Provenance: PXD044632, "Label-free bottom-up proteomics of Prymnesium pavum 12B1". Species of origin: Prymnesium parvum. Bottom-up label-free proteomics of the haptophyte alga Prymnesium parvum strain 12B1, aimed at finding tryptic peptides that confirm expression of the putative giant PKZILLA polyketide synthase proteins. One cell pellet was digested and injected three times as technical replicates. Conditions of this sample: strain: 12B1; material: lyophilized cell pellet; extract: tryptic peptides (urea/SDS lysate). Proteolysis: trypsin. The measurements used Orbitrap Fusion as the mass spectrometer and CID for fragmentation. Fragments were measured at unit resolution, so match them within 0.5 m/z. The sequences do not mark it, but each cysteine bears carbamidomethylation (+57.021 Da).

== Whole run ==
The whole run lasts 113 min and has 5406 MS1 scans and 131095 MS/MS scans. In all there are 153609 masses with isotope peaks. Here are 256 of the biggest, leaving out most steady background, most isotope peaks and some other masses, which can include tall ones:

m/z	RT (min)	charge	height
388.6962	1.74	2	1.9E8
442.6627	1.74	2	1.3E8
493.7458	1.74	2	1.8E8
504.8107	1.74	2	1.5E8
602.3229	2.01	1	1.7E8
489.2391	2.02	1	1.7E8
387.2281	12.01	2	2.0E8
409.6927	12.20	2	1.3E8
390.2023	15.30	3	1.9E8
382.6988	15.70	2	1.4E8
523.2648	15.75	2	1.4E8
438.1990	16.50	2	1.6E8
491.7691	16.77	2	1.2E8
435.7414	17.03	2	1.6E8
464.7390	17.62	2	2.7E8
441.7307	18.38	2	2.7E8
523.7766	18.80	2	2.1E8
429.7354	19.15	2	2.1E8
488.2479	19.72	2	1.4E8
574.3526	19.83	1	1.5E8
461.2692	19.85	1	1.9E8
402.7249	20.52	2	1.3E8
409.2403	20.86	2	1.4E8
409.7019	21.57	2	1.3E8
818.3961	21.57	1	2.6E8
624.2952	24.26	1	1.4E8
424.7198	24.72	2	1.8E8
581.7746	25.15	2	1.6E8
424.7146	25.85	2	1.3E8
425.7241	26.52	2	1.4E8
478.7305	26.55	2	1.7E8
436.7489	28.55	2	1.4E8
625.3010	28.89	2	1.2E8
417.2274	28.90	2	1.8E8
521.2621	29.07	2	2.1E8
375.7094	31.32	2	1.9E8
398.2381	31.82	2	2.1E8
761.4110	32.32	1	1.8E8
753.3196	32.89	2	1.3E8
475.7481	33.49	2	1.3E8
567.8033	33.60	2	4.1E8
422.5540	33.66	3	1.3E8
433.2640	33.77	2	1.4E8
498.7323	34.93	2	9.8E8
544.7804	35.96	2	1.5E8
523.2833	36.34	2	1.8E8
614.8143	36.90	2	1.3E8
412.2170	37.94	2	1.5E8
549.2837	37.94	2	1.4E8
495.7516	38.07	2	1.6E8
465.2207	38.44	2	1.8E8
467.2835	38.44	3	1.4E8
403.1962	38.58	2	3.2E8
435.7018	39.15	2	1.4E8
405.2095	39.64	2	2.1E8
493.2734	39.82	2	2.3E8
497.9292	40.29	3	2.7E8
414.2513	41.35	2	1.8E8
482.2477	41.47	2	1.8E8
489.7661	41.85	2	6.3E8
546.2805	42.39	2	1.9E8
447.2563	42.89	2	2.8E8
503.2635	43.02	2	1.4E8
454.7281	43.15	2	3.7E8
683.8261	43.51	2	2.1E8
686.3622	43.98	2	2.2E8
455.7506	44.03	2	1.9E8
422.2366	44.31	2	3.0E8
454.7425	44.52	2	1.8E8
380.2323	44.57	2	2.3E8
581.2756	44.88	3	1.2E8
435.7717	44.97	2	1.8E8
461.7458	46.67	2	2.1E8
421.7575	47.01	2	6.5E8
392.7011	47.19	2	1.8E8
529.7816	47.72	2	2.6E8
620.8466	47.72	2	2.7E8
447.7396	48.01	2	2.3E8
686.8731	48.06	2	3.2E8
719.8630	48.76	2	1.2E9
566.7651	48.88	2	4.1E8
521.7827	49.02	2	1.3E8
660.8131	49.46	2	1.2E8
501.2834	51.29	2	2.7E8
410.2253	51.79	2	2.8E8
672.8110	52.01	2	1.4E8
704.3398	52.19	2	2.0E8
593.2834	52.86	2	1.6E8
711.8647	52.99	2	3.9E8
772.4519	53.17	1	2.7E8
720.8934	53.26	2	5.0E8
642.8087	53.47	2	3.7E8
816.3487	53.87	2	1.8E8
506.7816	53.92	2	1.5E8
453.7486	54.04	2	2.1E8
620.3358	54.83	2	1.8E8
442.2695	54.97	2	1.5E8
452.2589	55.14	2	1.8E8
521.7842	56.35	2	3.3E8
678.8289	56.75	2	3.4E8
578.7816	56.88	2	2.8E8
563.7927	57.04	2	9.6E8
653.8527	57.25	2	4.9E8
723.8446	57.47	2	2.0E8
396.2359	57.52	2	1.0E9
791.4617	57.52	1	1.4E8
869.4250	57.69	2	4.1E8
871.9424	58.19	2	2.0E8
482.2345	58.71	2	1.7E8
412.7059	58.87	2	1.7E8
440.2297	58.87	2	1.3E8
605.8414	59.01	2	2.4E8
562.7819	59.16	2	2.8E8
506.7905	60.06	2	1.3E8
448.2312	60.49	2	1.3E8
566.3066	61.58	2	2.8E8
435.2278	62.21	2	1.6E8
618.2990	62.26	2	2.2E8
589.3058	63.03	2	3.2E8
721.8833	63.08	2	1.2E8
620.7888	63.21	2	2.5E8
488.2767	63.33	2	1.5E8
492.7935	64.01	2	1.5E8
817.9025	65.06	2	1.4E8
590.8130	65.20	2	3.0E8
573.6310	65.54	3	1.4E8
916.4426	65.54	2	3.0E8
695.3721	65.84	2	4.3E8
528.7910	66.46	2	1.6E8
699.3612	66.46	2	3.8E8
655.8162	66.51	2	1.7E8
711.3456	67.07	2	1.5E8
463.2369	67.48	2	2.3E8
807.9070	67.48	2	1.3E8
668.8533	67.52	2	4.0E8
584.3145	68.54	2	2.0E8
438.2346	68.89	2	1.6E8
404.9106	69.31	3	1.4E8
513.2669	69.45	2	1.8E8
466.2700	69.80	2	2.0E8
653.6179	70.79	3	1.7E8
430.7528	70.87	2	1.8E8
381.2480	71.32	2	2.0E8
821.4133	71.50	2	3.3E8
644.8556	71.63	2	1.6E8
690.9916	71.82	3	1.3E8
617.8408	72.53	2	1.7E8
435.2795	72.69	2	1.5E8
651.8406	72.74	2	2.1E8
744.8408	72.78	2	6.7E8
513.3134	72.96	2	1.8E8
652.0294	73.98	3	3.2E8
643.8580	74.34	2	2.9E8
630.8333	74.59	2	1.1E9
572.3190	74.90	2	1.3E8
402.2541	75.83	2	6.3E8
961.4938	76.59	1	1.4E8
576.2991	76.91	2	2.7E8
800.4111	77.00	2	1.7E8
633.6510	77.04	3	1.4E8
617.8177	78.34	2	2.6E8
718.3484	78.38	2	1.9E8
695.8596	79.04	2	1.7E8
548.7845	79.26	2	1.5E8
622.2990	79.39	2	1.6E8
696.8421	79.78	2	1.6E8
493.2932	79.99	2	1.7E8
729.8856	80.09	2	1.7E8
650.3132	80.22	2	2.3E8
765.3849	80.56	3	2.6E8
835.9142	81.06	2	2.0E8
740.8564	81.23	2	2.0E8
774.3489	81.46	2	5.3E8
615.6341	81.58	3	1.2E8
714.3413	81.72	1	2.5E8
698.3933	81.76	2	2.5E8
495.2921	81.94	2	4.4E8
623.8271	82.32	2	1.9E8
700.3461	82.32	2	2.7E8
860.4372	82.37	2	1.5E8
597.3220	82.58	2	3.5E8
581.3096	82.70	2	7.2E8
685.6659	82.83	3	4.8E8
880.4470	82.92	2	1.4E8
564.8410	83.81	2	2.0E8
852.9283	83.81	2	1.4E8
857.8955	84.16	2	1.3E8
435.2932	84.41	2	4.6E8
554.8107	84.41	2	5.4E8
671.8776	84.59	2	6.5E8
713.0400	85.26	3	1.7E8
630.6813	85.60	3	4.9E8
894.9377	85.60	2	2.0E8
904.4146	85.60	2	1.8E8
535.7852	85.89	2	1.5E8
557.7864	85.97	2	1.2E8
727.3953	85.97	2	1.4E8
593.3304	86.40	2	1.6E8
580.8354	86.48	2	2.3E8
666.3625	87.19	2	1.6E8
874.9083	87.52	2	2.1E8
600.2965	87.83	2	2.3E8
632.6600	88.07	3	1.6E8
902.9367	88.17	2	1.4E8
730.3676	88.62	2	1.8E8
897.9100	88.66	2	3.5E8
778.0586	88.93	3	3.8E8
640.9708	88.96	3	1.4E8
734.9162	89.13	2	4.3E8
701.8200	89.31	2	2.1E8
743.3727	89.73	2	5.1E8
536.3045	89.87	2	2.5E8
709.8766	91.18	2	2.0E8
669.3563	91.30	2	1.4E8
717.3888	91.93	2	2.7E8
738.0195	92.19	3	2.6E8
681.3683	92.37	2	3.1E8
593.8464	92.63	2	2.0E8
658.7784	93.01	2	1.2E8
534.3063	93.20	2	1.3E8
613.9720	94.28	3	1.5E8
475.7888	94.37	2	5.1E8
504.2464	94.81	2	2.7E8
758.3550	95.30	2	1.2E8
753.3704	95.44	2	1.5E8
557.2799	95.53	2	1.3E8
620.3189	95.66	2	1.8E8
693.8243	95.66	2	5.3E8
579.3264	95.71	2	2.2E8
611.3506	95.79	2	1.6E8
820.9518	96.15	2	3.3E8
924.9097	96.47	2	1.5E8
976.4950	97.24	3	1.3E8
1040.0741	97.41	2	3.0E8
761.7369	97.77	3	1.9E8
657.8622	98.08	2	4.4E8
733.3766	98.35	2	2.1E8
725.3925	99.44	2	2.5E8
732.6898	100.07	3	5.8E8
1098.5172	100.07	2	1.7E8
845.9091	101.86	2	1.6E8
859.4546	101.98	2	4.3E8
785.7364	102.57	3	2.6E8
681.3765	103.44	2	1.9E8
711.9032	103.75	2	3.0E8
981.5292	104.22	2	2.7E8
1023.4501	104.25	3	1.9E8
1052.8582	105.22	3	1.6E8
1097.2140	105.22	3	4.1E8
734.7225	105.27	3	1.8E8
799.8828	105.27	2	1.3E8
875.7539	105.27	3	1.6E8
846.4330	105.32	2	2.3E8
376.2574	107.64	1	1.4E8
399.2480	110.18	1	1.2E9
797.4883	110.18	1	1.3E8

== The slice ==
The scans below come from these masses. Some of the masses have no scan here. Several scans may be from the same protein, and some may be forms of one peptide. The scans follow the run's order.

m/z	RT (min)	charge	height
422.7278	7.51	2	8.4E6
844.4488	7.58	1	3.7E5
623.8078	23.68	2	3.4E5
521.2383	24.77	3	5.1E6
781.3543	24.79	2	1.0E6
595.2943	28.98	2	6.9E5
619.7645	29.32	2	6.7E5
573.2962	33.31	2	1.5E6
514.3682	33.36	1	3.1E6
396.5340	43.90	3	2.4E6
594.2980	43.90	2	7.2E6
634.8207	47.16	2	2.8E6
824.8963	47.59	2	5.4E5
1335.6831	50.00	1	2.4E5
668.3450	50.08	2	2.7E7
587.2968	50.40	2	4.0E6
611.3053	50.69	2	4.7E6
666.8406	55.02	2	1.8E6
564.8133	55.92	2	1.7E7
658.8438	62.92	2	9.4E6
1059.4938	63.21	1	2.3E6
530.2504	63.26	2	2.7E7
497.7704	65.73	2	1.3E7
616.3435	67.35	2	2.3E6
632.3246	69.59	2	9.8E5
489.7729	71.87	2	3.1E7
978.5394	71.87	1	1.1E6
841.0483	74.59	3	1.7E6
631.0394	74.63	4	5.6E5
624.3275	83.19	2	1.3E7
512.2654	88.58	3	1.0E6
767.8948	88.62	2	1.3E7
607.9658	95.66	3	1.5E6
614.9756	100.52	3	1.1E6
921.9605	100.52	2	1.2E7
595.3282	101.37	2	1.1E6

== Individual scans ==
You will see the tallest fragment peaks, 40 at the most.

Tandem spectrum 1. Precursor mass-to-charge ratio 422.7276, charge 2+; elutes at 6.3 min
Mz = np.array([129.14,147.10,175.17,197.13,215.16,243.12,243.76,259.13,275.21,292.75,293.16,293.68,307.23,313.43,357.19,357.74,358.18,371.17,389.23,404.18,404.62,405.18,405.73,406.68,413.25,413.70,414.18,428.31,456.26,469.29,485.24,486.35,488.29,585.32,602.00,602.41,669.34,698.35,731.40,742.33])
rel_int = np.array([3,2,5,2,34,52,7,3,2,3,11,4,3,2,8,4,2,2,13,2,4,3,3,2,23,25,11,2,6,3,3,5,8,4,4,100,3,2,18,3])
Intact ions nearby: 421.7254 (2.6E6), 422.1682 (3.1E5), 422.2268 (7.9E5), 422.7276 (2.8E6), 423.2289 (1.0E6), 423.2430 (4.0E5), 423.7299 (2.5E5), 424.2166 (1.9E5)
Labelled peaks: y1-18 (129.14) | y1 (147.10) | a2 (215.16) | b2 (243.12) | y2 (275.21) | b3 (357.19) | y3-18 (371.17) | y3 (389.23) | p-18(2+) (413.70) | a4 (428.31) | b4 (456.26) | y4 (488.29) | y5-17 (585.32) | y5 (602.41) | b6 (698.35) | y6 (731.40)
Peptide call: IENVNQK
Probability: 0.99

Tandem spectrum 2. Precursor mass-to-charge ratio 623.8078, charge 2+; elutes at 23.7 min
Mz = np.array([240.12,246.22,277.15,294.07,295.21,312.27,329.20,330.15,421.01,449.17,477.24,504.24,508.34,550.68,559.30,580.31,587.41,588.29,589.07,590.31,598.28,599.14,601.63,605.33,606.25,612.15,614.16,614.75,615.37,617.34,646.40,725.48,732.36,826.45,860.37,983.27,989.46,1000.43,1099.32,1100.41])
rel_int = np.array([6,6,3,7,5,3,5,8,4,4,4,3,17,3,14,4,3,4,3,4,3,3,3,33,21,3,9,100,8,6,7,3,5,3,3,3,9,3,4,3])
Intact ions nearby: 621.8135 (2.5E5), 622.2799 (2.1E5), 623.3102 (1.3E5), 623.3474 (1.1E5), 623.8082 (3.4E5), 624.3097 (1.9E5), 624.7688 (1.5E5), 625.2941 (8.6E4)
Labelled peaks: b2-18 (240.12) | y2 (246.22) | y4 (504.24) | y9(2+) (559.30) | b5-18 (612.15) | p-18(2+) (614.75) | y5 (617.34) | y6 (732.36) | y7 (860.37) | y8 (989.46)
Peptide call: EKEQDLEEVK
Probability: 0.99

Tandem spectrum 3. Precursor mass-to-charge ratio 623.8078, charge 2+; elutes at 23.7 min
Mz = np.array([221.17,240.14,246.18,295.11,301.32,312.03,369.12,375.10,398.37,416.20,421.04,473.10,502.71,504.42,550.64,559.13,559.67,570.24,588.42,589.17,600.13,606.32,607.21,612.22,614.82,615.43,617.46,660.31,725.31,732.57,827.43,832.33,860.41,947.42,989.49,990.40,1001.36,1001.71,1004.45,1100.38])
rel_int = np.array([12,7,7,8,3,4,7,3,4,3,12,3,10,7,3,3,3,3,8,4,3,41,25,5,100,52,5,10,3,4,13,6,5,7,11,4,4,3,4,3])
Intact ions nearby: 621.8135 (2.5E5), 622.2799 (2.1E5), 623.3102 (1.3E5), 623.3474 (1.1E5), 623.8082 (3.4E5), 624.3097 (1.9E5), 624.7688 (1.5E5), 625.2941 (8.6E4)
The same precursor as scan 2 and at about the same time. The peaks in common include scan 2's y2, y4, y5, y6, y7 and y8.
Labelled peaks: b2-18 (240.14) | y2 (246.18) | b3-18 (369.12) | y3 (375.10) | y4 (504.42) | b5-18 (612.22) | p-18(2+) (614.82) | y5 (617.46) | b6-18 (725.31) | y6 (732.57) | y7 (860.41) | y8 (989.49) | y8 iso1 (990.40) | b8 (1001.36) | b9 (1100.38)
Peptide call: EKEQDLEEVK
Probability: 0.99

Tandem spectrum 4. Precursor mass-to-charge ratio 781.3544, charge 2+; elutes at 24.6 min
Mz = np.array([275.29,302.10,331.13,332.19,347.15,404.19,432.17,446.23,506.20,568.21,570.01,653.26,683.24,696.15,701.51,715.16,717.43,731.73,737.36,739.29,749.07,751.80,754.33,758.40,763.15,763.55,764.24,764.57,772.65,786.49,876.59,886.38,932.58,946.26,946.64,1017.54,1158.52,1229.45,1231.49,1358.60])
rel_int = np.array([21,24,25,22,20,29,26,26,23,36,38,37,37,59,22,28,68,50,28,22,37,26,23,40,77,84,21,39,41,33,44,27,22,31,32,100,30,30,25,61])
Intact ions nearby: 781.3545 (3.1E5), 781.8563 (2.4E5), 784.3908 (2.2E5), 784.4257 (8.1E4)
Labelled peaks: b3 (331.13) | y4 (404.19) | b4 (446.23) | y12(2+) (696.15) | y13(2+) (731.73) | b7-18 (758.40) | p-18(2+) (772.65) | y7 (786.49) | b8 (932.58) | y8 (946.64) | y9 (1017.54) | b10 (1158.52) | b11 (1229.45) | y11 (1231.49) | b12 (1358.60)
Peptide call: VACDVACRPEAEGK
Probability: 0.99

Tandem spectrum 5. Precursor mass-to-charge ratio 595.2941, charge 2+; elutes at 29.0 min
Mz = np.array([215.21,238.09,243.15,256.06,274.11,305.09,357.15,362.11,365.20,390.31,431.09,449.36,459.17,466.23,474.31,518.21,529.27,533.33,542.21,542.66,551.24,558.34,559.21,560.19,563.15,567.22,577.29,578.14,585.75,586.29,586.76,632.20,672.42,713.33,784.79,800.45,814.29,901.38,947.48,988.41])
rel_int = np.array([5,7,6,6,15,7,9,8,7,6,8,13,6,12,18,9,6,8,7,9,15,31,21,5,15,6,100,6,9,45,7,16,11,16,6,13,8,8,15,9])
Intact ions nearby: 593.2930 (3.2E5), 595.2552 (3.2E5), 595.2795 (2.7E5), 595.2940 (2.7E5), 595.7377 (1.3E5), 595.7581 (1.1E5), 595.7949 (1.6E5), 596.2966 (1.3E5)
Labelled peaks: a2 (215.21) | a3 (362.11) | b3 (390.31) | y9(2+) (474.31) | b4 (518.21) | y6 (558.34) | p-18(2+) (586.29) | b5 (632.20) | y7 (672.42) | y8 (800.45) | y9 (947.48)
Peptide call: LEM[Oxidation]QNPGGSLK
Probability: 0.90

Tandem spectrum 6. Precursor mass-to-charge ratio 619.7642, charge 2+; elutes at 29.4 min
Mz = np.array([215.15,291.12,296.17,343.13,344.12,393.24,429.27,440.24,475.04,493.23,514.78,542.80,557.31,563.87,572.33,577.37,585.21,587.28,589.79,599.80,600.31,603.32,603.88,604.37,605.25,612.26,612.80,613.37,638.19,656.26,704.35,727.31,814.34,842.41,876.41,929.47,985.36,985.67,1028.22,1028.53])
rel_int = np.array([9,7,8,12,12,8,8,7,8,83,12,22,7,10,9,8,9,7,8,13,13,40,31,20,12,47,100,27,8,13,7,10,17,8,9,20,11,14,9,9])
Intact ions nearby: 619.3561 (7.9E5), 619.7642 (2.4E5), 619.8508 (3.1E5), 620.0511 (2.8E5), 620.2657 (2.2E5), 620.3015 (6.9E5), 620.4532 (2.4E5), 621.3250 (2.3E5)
Labelled peaks: no ion series assigned
Peptide call: no peptide assigned

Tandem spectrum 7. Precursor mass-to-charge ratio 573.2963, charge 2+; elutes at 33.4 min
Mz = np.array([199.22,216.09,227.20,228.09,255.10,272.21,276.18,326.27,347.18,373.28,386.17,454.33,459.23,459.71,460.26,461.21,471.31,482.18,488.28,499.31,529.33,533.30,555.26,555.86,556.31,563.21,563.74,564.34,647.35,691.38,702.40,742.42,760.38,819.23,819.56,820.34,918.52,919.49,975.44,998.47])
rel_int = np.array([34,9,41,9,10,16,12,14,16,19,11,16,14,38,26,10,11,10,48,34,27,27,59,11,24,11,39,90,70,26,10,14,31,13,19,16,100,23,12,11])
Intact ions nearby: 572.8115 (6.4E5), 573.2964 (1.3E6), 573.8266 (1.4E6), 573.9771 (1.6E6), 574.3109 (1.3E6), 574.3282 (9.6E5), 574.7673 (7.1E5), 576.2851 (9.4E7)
Labelled peaks: y2 (276.18) | y3 (347.18) | b4 (386.17) | y4-17 (459.23) | a5 (471.31) | y9(2+) (488.28) | b5 (499.31) | y5 (533.30) | p-18(2+) (564.34) | y6 (647.35) | y7-18 (742.42) | y7 (760.38) | y9 (975.44)
Peptide call: GISQINGEATR
Probability: 0.99

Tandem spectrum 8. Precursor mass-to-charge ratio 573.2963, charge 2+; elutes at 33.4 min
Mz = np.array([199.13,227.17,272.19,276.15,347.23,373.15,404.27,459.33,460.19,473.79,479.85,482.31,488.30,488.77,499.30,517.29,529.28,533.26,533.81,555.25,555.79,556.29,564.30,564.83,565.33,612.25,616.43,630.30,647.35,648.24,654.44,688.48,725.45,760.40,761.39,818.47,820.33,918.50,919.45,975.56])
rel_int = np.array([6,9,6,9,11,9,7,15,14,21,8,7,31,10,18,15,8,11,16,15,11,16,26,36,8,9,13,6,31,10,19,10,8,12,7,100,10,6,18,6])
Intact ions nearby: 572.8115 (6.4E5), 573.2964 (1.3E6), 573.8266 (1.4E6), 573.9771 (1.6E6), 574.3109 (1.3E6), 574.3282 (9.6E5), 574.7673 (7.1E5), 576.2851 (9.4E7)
Same precursor as scan 7 and at about the same time. The peaks in common include scan 7's b5, y2, y3, y5, y6, y7, y9 and y9(2+).
Labelled peaks: y2 (276.15) | y3 (347.23) | y4-17 (459.33) | b5-17 (482.31) | y9(2+) (488.30) | b5 (499.30) | y5 (533.26) | p-18(2+) (564.30) | y6-17 (630.30) | y6 (647.35) | y6 iso1 (648.24) | y7 (760.40) | y7 iso1 (761.39) | y9 (975.56)
Peptide call: GISQINGEATR
Probability: 0.99

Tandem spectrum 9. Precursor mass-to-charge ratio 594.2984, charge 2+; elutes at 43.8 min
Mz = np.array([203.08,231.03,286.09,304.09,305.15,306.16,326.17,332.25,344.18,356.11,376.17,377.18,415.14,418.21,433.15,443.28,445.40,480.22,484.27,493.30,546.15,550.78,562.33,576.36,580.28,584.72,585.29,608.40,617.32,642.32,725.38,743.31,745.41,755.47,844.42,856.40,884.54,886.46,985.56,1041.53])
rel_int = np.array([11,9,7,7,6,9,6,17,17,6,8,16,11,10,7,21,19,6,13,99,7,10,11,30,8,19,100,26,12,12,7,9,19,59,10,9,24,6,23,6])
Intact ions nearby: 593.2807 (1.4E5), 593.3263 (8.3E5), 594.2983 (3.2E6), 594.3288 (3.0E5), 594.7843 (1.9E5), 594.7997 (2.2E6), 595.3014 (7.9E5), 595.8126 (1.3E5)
Labelled peaks: b2 (203.08) | b3-18 (286.09) | b3 (304.09) | y3 (332.25) | b4-18 (415.14) | b4 (433.15) | y4 (445.40) | y8-18(2+) (484.27) | y8(2+) (493.30) | y9(2+) (550.78) | b5-18 (562.33) | b5 (580.28) | p-18(2+) (585.29) | y5 (608.40) | b6-18 (725.38) | b6 (743.31) | y6 (755.47) | b7 (856.40) | y7 (884.54) | y8 (985.56) | b9 (1041.53)
Peptide call: SDTEFYLGKK
Probability: 0.99

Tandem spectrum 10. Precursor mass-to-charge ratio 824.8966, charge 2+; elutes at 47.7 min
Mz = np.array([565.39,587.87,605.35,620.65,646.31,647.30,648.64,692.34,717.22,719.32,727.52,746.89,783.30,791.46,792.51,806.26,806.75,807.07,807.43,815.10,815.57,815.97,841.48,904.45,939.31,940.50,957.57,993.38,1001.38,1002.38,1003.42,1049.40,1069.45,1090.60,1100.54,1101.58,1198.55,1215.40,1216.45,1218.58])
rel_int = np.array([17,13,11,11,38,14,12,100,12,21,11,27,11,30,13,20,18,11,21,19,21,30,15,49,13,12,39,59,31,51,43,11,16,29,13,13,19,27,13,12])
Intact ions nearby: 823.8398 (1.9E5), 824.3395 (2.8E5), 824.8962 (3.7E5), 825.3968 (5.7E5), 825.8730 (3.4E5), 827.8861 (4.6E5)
Labelled peaks: y7 (605.35) | b6 (646.31) | b6 iso1 (647.30) | y8 (692.34) | y15(2+) (746.89) | y9 (791.46) | y9 iso1 (792.51) | p-18(2+) (815.97) | b8-17 (841.48) | y10 (904.45) | b9 (957.57) | y12 (1090.60) | y13 (1218.58)
Peptide call: GVCNQSVLVSGESGAGK
Probability: 0.99

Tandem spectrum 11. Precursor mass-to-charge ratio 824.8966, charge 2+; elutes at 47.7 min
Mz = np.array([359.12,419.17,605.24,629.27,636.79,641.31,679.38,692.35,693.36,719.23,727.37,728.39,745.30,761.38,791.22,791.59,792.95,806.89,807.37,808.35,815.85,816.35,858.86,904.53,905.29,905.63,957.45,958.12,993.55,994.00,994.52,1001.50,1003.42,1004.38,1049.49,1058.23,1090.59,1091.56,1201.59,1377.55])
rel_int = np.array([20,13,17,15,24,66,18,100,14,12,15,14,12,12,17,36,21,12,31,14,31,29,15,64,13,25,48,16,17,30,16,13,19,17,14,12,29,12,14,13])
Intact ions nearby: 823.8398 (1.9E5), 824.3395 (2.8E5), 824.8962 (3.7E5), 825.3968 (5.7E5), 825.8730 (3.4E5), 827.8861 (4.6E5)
Same precursor as scan 10 and at about the same time. Shared peaks include scan 10's b9, y7, y8, y9, y10 and y12.
Labelled peaks: y5 (419.17) | y7 (605.24) | b6-17 (629.27) | y8 (692.35) | y8 iso1 (693.36) | b7-18 (727.37) | b7 (745.30) | y9 (791.59) | p-18(2+) (815.85) | y10 (904.53) | b9 (957.45) | y11 (1003.42) | y12 (1090.59) | y12 iso1 (1091.56) | y13-17 (1201.59)
Peptide call: GVCNQSVLVSGESGAGK
Probability: 0.90

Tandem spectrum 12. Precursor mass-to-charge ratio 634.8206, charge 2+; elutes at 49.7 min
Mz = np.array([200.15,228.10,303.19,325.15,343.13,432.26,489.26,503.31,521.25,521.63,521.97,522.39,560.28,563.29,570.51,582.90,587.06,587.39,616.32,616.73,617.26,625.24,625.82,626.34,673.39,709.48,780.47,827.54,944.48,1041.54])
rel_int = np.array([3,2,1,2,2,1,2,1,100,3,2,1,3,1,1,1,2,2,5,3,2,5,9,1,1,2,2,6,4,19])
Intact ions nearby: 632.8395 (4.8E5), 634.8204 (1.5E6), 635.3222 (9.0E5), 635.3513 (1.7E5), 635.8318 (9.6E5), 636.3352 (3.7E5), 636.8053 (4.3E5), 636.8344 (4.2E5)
Labelled peaks: a2 (200.15) | b3 (325.15) | y3 (432.26) | y4 (489.26) | y10(2+) (521.25) | y5 (560.28) | p-18(2+) (625.82) | b7 (709.48) | b8 (780.47) | y9 (944.48) | y10 (1041.54)
Peptide call: NLPPSSIAGPCR
Probability: 0.99

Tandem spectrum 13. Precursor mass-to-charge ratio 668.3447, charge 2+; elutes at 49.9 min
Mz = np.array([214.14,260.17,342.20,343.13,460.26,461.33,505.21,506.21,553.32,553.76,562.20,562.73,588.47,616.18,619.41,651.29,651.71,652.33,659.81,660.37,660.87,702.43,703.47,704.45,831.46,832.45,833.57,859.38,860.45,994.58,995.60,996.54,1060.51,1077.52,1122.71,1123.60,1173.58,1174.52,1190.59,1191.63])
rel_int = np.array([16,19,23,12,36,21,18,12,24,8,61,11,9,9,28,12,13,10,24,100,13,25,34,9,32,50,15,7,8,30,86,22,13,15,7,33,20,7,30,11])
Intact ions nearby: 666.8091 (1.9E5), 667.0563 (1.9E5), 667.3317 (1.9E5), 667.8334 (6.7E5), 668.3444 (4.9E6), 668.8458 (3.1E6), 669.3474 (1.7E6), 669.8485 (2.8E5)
Labelled peaks: b2 (214.14) | y2 (260.17) | b3 (342.20) | y4 (460.26) | b4 (505.21) | y9(2+) (562.20) | y5 (588.47) | y6 (702.43) | y7 (831.46) | b7-17 (859.38) | y8 (994.58) | y9 (1122.71)
Peptide call: VNQYENQSLIK
Probability: 0.99

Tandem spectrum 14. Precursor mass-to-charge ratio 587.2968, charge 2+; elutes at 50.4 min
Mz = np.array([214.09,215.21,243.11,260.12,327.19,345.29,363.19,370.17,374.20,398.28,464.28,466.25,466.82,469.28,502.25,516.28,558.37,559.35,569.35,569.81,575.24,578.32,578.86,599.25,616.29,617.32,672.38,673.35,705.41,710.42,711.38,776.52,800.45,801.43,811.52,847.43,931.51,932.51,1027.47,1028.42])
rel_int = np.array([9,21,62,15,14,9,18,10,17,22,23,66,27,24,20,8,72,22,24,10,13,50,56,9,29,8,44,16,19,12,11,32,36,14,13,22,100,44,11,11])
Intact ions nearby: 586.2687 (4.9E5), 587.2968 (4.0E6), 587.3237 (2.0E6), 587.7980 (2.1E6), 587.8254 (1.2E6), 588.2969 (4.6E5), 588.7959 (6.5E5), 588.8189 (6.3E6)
Compared with scan 5, the neutral mass is about 15.99 Da lighter. Shared peaks include scan 5's y6, y7 and y8. Shifted by that mass, divided by the ion's charge: that scan's b3 to 374.20, b4 to 502.25, b5 to 616.29, y9 to 931.51, y9(2+) to 466.25.
Labelled peaks: a2 (215.21) | b2 (243.11) | y2 (260.12) | b3 (374.20) | y9(2+) (466.25) | b4 (502.25) | y6 (558.37) | y6 iso1 (559.35) | p-18(2+) (578.32) | b5-17 (599.25) | b5 (616.29) | b5 iso1 (617.32) | y7 (672.38) | y7 iso1 (673.35) | y8 (800.45) | y8 iso1 (801.43) | y9 (931.51) | y9 iso1 (932.51) | b10 (1027.47)
Peptide call: LEMQNPGGSLK
Probability: 0.99

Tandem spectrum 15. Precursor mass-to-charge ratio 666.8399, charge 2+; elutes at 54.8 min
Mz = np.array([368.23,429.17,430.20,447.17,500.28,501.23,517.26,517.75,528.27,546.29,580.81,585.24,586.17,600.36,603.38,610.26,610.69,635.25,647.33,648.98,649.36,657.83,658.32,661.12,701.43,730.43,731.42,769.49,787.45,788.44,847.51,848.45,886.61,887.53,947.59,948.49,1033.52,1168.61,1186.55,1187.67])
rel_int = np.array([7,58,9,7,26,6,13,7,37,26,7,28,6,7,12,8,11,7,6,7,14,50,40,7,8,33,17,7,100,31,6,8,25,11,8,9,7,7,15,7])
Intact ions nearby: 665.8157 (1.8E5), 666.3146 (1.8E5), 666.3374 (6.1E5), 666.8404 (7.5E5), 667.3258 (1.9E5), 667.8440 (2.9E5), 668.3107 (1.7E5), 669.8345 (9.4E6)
Labelled peaks: b4-18 (429.17) | b4-18 iso1 (430.20) | b4 (447.17) | y11(2+) (517.26) | b5-18 (528.27) | b5 or y6 (546.29) | b6-18 (585.24) | b6-18 iso1 (586.17) | b6 (603.38) | p-18(2+) (657.83) | y8 (730.43) | y8 iso1 (731.42) | y9 (787.45) | y9 iso1 (788.44) | y10 (886.61) | y10 iso1 (887.53) | y11 (1033.52) | b13-18 (1168.61) | b13 (1186.55) | b13 iso1 (1187.67)
Peptide call: EGIM[Oxidation]VGPSSGAAIK
Probability: 0.90

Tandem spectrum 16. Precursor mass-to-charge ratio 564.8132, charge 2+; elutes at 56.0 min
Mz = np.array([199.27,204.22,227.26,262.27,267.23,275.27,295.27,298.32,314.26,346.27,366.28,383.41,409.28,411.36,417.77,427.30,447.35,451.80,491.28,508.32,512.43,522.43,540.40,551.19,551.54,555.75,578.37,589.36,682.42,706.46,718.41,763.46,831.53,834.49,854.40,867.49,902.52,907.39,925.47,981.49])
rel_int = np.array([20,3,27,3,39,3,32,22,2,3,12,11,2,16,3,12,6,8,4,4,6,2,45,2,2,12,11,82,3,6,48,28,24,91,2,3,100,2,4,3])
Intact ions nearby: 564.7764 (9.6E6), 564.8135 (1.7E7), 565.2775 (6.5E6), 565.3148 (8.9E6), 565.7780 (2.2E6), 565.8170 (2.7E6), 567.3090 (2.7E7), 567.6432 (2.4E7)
Labelled peaks: a2 (199.27) | b2 (227.26) | y2 (262.27) | y5(2+) (295.27) | b3 (298.32) | a4 (383.41) | b4 (411.36) | y8(2+) (451.80) | y9(2+) (508.32) | a5 (512.43) | b5-18 (522.43) | b5 (540.40) | p-18(2+) (555.75) | y5 (589.36) | y6 (718.41) | y7 (831.53) | b8 (867.49) | y8 (902.52)
Peptide call: IIALEPTESR
Probability: 0.99

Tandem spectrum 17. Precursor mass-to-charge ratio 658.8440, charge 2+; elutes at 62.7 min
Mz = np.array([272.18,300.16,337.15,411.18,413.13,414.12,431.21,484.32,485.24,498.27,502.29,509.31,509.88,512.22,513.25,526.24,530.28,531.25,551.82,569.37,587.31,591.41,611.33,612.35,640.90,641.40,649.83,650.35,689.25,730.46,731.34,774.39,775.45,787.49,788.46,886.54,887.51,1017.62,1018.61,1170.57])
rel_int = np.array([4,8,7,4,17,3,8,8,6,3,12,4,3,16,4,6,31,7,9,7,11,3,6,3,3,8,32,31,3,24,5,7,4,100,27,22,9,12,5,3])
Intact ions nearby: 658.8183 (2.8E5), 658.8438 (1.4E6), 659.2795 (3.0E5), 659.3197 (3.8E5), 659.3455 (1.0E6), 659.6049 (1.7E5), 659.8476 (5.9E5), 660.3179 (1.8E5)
Against scan 15, this peptide measures about 15.99 Da lighter. Recurring here: scan 15's y8, y9 and y10. Shifted by that mass, divided by the ion's charge: scan 15's b4 to 431.21, b6 to 587.31, b13 to 1170.57, y11 to 1017.62, y11(2+) to 509.31.
Labelled peaks: a3 (272.18) | b3 (300.16) | b4-18 (413.13) | b4-18 iso1 (414.12) | b4 (431.21) | a5 (502.29) | y11(2+) (509.31) | b5-18 (512.22) | b5 (530.28) | b5 iso1 (531.25) | b6-18 (569.37) | b6 (587.31) | p-18(2+) (649.83) | y8 (730.46) | y8 iso1 (731.34) | y9 (787.49) | y9 iso1 (788.46) | y10 (886.54) | y10 iso1 (887.51) | y11 (1017.62) | y11 iso1 (1018.61) | b13 (1170.57)
Peptide call: EGIMVGPSSGAAIK
Probability: 0.90

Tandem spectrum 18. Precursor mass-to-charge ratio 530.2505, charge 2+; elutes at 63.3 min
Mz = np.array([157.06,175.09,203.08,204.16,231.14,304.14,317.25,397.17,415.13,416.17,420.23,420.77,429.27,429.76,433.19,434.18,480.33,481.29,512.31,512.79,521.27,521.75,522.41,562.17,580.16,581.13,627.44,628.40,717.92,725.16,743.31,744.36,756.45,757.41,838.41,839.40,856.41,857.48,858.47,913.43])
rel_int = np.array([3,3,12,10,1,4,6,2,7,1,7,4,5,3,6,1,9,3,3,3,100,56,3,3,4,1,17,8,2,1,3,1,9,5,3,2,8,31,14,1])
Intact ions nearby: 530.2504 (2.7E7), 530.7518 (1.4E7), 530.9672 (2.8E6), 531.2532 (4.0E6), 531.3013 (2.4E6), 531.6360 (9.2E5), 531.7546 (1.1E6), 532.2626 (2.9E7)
Compared with scan 9, this peptide measures about 128.10 Da lighter. The peaks in common include scan 9's b2, b3, b4, b5, b6 and b7. Moved by the same mass: that scan's b9 to 913.43 (b8 here), y3 to 204.16 (y2 here), y4 to 317.25 (y3 here), y5 to 480.33 (y4 here), y6 to 627.44 (y5 here).
Labelled peaks: a2 (175.09) | b2 (203.08) | y2 (204.16) | b3 (304.14) | y3 (317.25) | b4-18 (415.13) | y7(2+) (429.27) | b4 (433.19) | b4 iso1 (434.18) | y4 (480.33) | y4 iso1 (481.29) | p-18(2+) (521.27) | b5-18 (562.17) | b5 (580.16) | b5 iso1 (581.13) | y5 (627.44) | y5 iso1 (628.40) | b6 (743.31) | b6 iso1 (744.36) | y6 (756.45) | y6 iso1 (757.41) | b7-18 (838.41) | b7 (856.41) | y7 (857.48) | y7 iso1 (858.47) | b8 (913.43)
Peptide call: SDTEFYLGK
Probability: 0.99

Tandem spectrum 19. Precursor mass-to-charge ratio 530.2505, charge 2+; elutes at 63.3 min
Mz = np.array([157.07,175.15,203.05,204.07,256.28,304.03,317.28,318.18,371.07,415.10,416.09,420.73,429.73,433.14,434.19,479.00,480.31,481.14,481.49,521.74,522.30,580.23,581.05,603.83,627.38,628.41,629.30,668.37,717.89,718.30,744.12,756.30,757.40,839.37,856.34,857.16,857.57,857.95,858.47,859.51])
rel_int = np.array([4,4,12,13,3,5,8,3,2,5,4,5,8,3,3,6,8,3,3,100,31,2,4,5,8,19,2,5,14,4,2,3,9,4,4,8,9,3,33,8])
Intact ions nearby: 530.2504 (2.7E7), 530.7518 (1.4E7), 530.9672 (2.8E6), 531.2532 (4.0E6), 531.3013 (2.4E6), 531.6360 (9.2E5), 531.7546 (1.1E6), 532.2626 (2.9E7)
Same precursor as scan 18 and at about the same time. Recurring here: scan 18's b5, b7, y2, y3, y4, y5, y6 and y7.
Labelled peaks: a2 (175.15) | b2 (203.05) | y2 (204.07) | b3 (304.03) | y3 (317.28) | b4-18 (415.10) | b4 (433.14) | y4 (480.31) | y4 iso1 (481.14) | b5 (580.23) | y5 (627.38) | y6 (756.30) | b7 (856.34) | y7 (857.57)
Peptide call: SDTEFYLGK
Probability: 0.99

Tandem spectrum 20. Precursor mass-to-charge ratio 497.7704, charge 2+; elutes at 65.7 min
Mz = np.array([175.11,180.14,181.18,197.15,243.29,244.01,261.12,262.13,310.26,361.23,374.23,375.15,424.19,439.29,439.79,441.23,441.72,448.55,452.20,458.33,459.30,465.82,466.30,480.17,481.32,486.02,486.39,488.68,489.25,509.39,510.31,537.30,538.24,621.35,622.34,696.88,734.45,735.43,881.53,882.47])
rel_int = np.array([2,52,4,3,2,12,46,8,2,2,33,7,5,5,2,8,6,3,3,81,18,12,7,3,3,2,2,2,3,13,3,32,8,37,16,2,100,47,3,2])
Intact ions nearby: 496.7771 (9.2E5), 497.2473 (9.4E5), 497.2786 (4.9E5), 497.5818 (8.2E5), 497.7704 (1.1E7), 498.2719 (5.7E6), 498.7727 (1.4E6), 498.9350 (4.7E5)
Labelled peaks: b2 (261.12) | y3 (361.23) | b3 (374.23) | b3 iso1 (375.15) | b7(2+) (439.29) | y4-17 or y7(2+) (441.23) | y4 (458.33) | y4 iso1 (459.30) | a4 (509.39) | b4 (537.30) | b4 iso1 (538.24) | y5 (621.35) | y5 iso1 (622.34) | y6 (734.45) | y6 iso1 (735.43) | y7 (881.53) | y7 iso1 (882.47)
Peptide call: IM[Oxidation]LYPSRV
Probability: 0.99

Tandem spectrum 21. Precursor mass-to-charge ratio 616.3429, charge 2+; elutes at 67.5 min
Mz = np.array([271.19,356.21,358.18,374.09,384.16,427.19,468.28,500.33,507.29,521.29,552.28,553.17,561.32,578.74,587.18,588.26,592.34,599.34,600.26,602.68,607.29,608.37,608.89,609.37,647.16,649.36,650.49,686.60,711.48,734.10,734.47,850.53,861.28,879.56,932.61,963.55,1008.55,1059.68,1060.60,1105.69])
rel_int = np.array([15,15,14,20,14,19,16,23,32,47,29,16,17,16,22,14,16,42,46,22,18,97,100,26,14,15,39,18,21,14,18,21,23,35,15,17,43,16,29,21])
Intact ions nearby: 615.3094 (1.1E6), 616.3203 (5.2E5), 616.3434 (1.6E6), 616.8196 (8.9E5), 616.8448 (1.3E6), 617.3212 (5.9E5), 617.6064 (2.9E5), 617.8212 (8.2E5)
Labelled peaks: no ion series assigned
Peptide call: none found

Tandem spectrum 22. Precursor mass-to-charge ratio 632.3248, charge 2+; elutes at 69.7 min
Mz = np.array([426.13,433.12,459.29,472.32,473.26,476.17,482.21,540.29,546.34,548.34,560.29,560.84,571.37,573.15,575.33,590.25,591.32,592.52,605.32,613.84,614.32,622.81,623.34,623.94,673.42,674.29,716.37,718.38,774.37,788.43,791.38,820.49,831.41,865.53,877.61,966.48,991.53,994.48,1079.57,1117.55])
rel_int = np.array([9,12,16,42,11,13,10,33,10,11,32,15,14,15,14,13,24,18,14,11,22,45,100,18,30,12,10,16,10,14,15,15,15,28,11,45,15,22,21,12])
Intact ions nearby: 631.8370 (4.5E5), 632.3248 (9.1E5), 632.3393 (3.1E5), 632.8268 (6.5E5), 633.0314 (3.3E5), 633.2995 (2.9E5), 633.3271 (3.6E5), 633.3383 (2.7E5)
Labelled peaks: y4 (476.17) | y9(2+) (540.29) | b5 (546.34) | y5 (605.32) | p-18(2+) (623.34) | y6 (718.38) | b7 (788.43) | y7 (865.53) | y8 (966.48) | y9 (1079.57) | b10 (1117.55)
Peptide call: IALTM[Oxidation]IEEAEK
Probability: 0.99

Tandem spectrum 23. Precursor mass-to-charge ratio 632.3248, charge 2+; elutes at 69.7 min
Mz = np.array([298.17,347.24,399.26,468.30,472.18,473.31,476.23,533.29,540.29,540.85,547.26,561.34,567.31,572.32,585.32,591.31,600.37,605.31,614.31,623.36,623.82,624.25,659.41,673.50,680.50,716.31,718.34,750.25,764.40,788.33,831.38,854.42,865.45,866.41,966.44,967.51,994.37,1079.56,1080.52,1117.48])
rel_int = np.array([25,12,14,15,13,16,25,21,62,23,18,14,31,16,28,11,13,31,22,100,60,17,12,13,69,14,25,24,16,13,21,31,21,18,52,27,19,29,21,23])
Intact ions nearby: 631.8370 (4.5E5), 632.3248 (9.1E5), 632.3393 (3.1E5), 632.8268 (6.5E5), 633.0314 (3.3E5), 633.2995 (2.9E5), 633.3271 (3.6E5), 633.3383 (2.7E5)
The same precursor as scan 22 and at about the same time. The peaks in common include scan 22's b10, y4, y5, y6, y7, y8, y9 and y9(2+).
Labelled peaks: b3 (298.17) | y3 (347.24) | b4 (399.26) | y4 (476.23) | y9(2+) (540.29) | y5 (605.31) | p-18(2+) (623.36) | b6 (659.41) | y6 (718.34) | b7 (788.33) | y7 (865.45) | y8 (966.44) | y8 iso1 (967.51) | y9 (1079.56) | y9 iso1 (1080.52) | b10 (1117.48)
Peptide call: IALTM[Oxidation]IEEAEK
Probability: 0.99

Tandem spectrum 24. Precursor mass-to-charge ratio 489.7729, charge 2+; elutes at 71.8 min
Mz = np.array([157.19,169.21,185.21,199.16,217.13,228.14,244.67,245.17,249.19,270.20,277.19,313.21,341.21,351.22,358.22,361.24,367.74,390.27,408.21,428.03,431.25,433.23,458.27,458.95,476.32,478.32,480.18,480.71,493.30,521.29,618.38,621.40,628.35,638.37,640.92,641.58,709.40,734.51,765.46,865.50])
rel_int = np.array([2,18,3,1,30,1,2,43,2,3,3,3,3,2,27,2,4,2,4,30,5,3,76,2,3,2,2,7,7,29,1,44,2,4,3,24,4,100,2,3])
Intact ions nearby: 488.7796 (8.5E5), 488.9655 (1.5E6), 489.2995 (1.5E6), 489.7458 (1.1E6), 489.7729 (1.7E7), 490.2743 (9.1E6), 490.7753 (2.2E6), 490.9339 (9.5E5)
Relative to scan 20, the neutral mass is about 16.00 Da lighter. Recurring here: that scan's y3, y4, y5 and y6. Shifted by that mass, divided by the ion's charge: that scan's b2 to 245.17, b3 to 358.22, b4 to 521.29, b7(2+) to 431.25, y7 to 865.50.
Labelled peaks: a2 (217.13) | b2 (245.17) | b3-17 (341.21) | b3 (358.22) | y3 (361.24) | y6(2+) (367.74) | b7(2+) (431.25) | y7(2+) (433.23) | y4 (458.27) | p-18(2+) (480.71) | a4 (493.30) | b4 (521.29) | b5 (618.38) | y5 (621.40) | y6 (734.51) | y7 (865.50)
Peptide call: IMLYPSRV
Probability: 0.99

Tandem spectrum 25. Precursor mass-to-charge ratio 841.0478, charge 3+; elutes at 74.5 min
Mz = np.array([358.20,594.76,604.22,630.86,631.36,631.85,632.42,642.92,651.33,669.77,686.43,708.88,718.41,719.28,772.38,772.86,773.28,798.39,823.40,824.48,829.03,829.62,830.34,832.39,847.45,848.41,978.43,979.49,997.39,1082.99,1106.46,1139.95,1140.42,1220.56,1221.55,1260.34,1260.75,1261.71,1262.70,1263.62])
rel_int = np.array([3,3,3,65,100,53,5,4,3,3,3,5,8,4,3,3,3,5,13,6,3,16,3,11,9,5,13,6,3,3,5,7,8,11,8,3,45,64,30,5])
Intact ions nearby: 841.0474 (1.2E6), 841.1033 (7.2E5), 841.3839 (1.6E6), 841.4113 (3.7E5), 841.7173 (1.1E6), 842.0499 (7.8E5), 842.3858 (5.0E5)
Labelled peaks: y3 (358.20) | b10(2+) (594.76) | y5 (604.22) | b11(2+) (651.33) | y6 (718.41) | y6 iso1 (719.28) | b13(2+) (772.38) | b14-18(2+) (829.03) | y7-17 (830.34) | y7 (847.45) | y7 iso1 (848.41) | y8 (978.43) | y8 iso1 (979.49) | y9 (1106.46) | y10 (1220.56) | y10 iso1 (1221.55)
Peptide call: ELASKPDHFYINQMENMDNPK
Probability: 0.90

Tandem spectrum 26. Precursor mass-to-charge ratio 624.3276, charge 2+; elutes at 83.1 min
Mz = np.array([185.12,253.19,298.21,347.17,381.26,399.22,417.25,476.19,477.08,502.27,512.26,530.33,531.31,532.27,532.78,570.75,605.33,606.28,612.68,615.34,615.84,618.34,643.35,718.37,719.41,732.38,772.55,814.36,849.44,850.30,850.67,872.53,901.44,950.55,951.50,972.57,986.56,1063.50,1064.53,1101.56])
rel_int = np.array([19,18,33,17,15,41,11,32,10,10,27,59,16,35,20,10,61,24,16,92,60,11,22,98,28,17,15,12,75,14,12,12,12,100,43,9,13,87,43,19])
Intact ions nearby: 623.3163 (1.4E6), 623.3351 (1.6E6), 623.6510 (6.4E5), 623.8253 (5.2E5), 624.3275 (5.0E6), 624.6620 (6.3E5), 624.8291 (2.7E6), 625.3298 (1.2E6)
Compared with scan 22, the neutral mass is about 15.99 Da lighter. Shared peaks include that scan's y4, y5 and y6. Moved by the same mass: scan 22's b5 to 530.33, b7 to 772.55, b10 to 1101.56, y7 to 849.44, y8 to 950.55.
Labelled peaks: b2 (185.12) | b3 (298.21) | y3 (347.17) | b4-18 (381.26) | b4 (399.22) | y4 (476.19) | y4 iso1 (477.08) | a5 (502.27) | b5-18 (512.26) | b5 (530.33) | b5 iso1 (531.31) | y9(2+) (532.27) | y5 (605.33) | y5 iso1 (606.28) | p-18(2+) (615.34) | b6 (643.35) | y6 (718.37) | y6 iso1 (719.41) | b7 (772.55) | y7 (849.44) | y7 iso1 (850.30) | b8 (901.44) | y8 (950.55) | y8 iso1 (951.50) | b9 (972.57) | y9 (1063.50) | y9 iso1 (1064.53) | b10 (1101.56)
Peptide call: IALTMIEEAEK
Probability: 0.99

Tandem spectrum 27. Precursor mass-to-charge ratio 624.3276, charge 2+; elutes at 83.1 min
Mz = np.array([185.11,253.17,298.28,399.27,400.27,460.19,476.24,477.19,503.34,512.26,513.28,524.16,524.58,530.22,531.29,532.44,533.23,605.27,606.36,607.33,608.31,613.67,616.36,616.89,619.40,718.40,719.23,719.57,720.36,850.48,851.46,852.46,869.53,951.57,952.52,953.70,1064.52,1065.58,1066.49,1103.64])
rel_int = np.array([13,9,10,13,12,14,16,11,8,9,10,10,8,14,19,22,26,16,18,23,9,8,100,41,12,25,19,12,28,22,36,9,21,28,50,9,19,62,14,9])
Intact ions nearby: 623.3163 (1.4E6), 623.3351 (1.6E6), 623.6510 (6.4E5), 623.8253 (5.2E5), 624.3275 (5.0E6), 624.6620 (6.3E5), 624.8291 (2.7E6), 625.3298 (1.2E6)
The same precursor as scan 26 and at about the same time. Recurring here: scan 26's b2, b3, b4, b5, y4, y5, y6 and y9(2+).
Labelled peaks: b2 (185.11) | b3 (298.28) | b4 (399.27) | y4 (476.24) | b5-18 (512.26) | b5 (530.22) | y9(2+) (532.44) | y5 (605.27) | y6 (718.40)
Peptide call: IALTMIEEAEK
Probability: 0.90

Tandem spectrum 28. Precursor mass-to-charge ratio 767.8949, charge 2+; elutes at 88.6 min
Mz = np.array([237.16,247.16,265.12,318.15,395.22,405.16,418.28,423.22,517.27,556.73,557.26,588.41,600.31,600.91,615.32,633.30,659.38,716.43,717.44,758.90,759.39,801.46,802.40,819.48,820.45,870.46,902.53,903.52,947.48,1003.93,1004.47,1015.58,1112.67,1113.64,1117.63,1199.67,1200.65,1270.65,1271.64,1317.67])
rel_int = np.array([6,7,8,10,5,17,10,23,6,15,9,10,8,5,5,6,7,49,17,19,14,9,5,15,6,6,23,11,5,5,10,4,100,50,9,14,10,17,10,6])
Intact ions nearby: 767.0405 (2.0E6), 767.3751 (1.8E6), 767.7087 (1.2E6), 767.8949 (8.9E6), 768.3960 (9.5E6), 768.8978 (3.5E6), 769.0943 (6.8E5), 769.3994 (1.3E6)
Labelled peaks: a2 (237.16) | b2-18 (247.16) | b2 (265.12) | b3-18 (318.15) | a4 (395.22) | b4-18 (405.16) | y4 (418.28) | b4 (423.22) | y5 (517.27) | y11(2+) (556.73) | y6 (588.41) | y12(2+) (600.31) | b6-18 (615.32) | b6 (633.30) | y7 (659.38) | y8 (716.43) | y8 iso1 (717.44) | p-18(2+) (758.90) | b7-18 (801.46) | b7-18 iso1 (802.40) | b7 (819.48) | b7 iso1 (820.45) | y9 (902.53) | y9 iso1 (903.52) | b9 (947.48) | y10 (1015.58) | y11 (1112.67) | y11 iso1 (1113.64) | b11 (1117.63) | y12 (1199.67) | y12 iso1 (1200.65) | y13 (1270.65) | y13 iso1 (1271.64) | b13 (1317.67)
Peptide call: YTASPLWGAAVAEAK
Probability: 0.99

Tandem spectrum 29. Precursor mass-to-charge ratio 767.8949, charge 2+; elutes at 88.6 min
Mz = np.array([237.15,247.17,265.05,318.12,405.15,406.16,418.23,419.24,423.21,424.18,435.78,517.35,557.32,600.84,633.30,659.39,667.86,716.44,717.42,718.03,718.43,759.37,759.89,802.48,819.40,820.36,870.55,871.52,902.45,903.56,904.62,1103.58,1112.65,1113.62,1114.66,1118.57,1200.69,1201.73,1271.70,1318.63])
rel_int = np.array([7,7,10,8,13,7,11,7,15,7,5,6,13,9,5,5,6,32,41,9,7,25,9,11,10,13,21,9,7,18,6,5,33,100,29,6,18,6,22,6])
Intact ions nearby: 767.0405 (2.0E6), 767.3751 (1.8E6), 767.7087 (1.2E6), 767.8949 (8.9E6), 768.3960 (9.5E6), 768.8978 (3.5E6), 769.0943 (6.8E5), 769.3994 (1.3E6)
Same precursor as scan 28 and at about the same time. The peaks in common include scan 28's b6, b7, y4, y5, y7, y8, y9 and y11.
Labelled peaks: a2 (237.15) | b2-18 (247.17) | b2 (265.05) | b3-18 (318.12) | b4-18 (405.15) | y4 (418.23) | b4 (423.21) | y5 (517.35) | b6 (633.30) | y7 (659.39) | y8 (716.44) | b7 (819.40) | y9 (902.45) | y11 (1112.65)
Peptide call: YTASPLWGAAVAEAK
Probability: 0.99

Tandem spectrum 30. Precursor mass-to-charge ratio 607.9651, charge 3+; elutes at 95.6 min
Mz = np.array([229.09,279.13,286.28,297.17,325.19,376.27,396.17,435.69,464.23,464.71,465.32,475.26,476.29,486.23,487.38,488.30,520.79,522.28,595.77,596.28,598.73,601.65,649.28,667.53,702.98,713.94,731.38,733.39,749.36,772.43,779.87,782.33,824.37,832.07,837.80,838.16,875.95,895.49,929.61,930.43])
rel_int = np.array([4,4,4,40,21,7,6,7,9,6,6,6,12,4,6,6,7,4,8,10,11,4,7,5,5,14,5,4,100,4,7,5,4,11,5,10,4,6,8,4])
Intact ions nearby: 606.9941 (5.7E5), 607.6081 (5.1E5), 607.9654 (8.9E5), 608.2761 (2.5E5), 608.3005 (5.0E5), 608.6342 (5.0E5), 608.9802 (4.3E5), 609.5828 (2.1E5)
Labelled peaks: no ion series assigned
Peptide call: unknown

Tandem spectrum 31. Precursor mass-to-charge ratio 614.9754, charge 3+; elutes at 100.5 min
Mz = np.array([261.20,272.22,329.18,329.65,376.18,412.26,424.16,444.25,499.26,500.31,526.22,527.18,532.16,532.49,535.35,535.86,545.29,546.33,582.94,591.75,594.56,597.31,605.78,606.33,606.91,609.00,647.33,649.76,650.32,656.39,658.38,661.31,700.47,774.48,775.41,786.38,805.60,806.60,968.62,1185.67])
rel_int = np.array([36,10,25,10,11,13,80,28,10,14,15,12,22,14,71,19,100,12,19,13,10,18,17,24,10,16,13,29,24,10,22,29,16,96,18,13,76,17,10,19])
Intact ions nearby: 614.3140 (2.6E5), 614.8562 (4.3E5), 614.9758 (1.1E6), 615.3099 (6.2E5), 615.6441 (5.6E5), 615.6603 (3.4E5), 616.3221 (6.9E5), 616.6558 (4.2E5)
Labelled peaks: b2 (261.20) | y2 (272.22) | y3 (329.18) | b3 (376.18) | y4 (444.25) | b5 (532.16) | y10(2+) (535.35) | y5 (545.29) | y5 iso1 (546.33) | y11-18(2+) (582.94) | y11(2+) (591.75) | p-18(3+) (609.00) | y12-18(2+) (647.33) | b12(2+) (649.76) | y12(2+) (656.39) | y6 (658.38) | b6 (661.31) | b13(2+) (700.47) | b7 (774.48) | b7 iso1 (775.41) | y7 or b15(2+) (786.38) | b11 (1185.67)
Peptide call: FLDGVELPADQLTDGPR
Probability: 0.99

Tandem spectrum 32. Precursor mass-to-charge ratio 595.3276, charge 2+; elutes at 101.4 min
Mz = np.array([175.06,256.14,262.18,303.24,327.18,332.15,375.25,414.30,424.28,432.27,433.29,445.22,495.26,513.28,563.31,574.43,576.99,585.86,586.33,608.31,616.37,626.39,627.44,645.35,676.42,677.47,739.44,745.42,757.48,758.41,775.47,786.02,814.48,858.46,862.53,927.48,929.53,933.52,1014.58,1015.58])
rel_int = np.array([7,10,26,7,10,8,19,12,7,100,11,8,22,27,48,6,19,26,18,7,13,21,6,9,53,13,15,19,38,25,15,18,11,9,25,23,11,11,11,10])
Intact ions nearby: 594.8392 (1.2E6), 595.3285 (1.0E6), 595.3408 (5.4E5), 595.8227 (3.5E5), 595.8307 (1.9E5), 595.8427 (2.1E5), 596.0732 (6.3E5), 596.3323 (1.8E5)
Labelled peaks: y1 (175.06) | y2 (303.24) | b3 (332.15) | y3-18 (414.30) | y3 (432.27) | y3 iso1 (433.29) | b4 (445.22) | b5 (574.43) | p-18(2+) (586.33) | y5 (616.37) | b6 (645.35) | y6 (745.42) | y7 (858.46)
Peptide call: AFLLEALEQR
Probability: 0.99

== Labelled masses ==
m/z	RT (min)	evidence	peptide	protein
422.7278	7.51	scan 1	IENVNQK	60S ribosomal protein L35a (A0AB34ISS4)
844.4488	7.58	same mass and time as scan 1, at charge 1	IENVNQK	60S ribosomal protein L35a (A0AB34ISS4)
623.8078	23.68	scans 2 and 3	EKEQDLEEVK	Myosin motor domain-containing protein (A0AB34ID44)
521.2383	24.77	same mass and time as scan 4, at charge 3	VACDVACRPEAEGK	Tryptophan synthase beta chain-like PALP domain-containing protein (A0AB34KC13)
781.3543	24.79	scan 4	VACDVACRPEAEGK	Tryptophan synthase beta chain-like PALP domain-containing protein (A0AB34KC13)
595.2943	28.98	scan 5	LEM[Oxidation]QNPGGSLK	Tryptophan synthase beta chain-like PALP domain-containing protein (A0AB34KC13)
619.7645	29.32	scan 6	unknown	-
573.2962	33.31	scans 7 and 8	GISQINGEATR	Myosin motor domain-containing protein (A0AB34ID44)
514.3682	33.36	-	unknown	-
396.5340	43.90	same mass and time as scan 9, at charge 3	SDTEFYLGKK	60S ribosomal protein L35a (A0AB34ISS4)
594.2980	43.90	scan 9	SDTEFYLGKK	60S ribosomal protein L35a (A0AB34ISS4)
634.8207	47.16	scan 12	NLPPSSIAGPCR	60S ribosomal protein L35a (A0AB34ISS4)
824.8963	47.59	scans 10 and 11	GVCNQSVLVSGESGAGK	Myosin motor domain-containing protein (A0AB34ID44)
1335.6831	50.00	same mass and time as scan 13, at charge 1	VNQYENQSLIK	60S ribosomal protein L35a (A0AB34ISS4)
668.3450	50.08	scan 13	VNQYENQSLIK	60S ribosomal protein L35a (A0AB34ISS4)
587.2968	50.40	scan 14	LEMQNPGGSLK	Tryptophan synthase beta chain-like PALP domain-containing protein (A0AB34KC13)
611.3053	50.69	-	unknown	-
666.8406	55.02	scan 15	EGIM[Oxidation]VGPSSGAAIK	Tryptophan synthase beta chain-like PALP domain-containing protein (A0AB34KC13)
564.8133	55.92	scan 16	IIALEPTESR	Tryptophan synthase beta chain-like PALP domain-containing protein (A0AB34KC13)
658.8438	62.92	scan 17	EGIMVGPSSGAAIK	Tryptophan synthase beta chain-like PALP domain-containing protein (A0AB34KC13)
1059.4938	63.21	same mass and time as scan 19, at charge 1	SDTEFYLGK	60S ribosomal protein L35a (A0AB34ISS4)
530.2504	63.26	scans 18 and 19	SDTEFYLGK	60S ribosomal protein L35a (A0AB34ISS4)
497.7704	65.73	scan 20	IM[Oxidation]LYPSRV	60S ribosomal protein L35a (A0AB34ISS4)
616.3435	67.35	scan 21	unknown	-
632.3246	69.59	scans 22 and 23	IALTM[Oxidation]IEEAEK	Tryptophan synthase beta chain-like PALP domain-containing protein (A0AB34KC13)
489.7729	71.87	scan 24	IMLYPSRV	60S ribosomal protein L35a (A0AB34ISS4)
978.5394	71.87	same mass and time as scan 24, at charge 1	IMLYPSRV	60S ribosomal protein L35a (A0AB34ISS4)
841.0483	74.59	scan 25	ELASKPDHFYINQMENMDNPK	Tryptophan synthase beta chain-like PALP domain-containing protein (A0AB34KC13)
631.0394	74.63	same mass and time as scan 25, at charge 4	ELASKPDHFYINQMENMDNPK	Tryptophan synthase beta chain-like PALP domain-containing protein (A0AB34KC13)
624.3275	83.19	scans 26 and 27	IALTMIEEAEK	Tryptophan synthase beta chain-like PALP domain-containing protein (A0AB34KC13)
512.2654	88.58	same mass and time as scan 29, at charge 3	YTASPLWGAAVAEAK	Tryptophan synthase beta chain-like PALP domain-containing protein (A0AB34KC13)
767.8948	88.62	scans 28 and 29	YTASPLWGAAVAEAK	Tryptophan synthase beta chain-like PALP domain-containing protein (A0AB34KC13)
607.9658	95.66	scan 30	unknown	-
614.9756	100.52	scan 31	FLDGVELPADQLTDGPR	Tryptophan synthase beta chain-like PALP domain-containing protein (A0AB34KC13)
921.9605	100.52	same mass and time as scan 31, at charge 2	FLDGVELPADQLTDGPR	Tryptophan synthase beta chain-like PALP domain-containing protein (A0AB34KC13)
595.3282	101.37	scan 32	AFLLEALEQR	Myosin motor domain-containing protein (A0AB34ID44)

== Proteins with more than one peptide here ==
- Scans 1, 9, 12, 13, 18, 19, 20 and 24: 6 peptides of 60S ribosomal protein L35a (AB1Y20_010896, A0AB34ISS4). These scans cover residues 25-52 and 92-111 of its 111 residues.
- Scans 2, 3, 7, 8, 10, 11 and 32: 4 peptides of Myosin motor domain-containing protein (AB1Y20_016479, A0AB34ID44). These scans cover residues 154-170, 752-761, 1186-1195 and 1249-1259 of its 1262 residues.
- Scans 4, 5, 14, 15, 16, 17, 22, 23, 25, 26, 27, 28, 29 and 31: 8 peptides of Tryptophan synthase beta chain-like PALP domain-containing protein (AB1Y20_001679, A0AB34KC13). These scans cover residues 88-98, 101-111, 187-207, 254-263, 286-302, 327-354 and 367-381 of its 409 residues.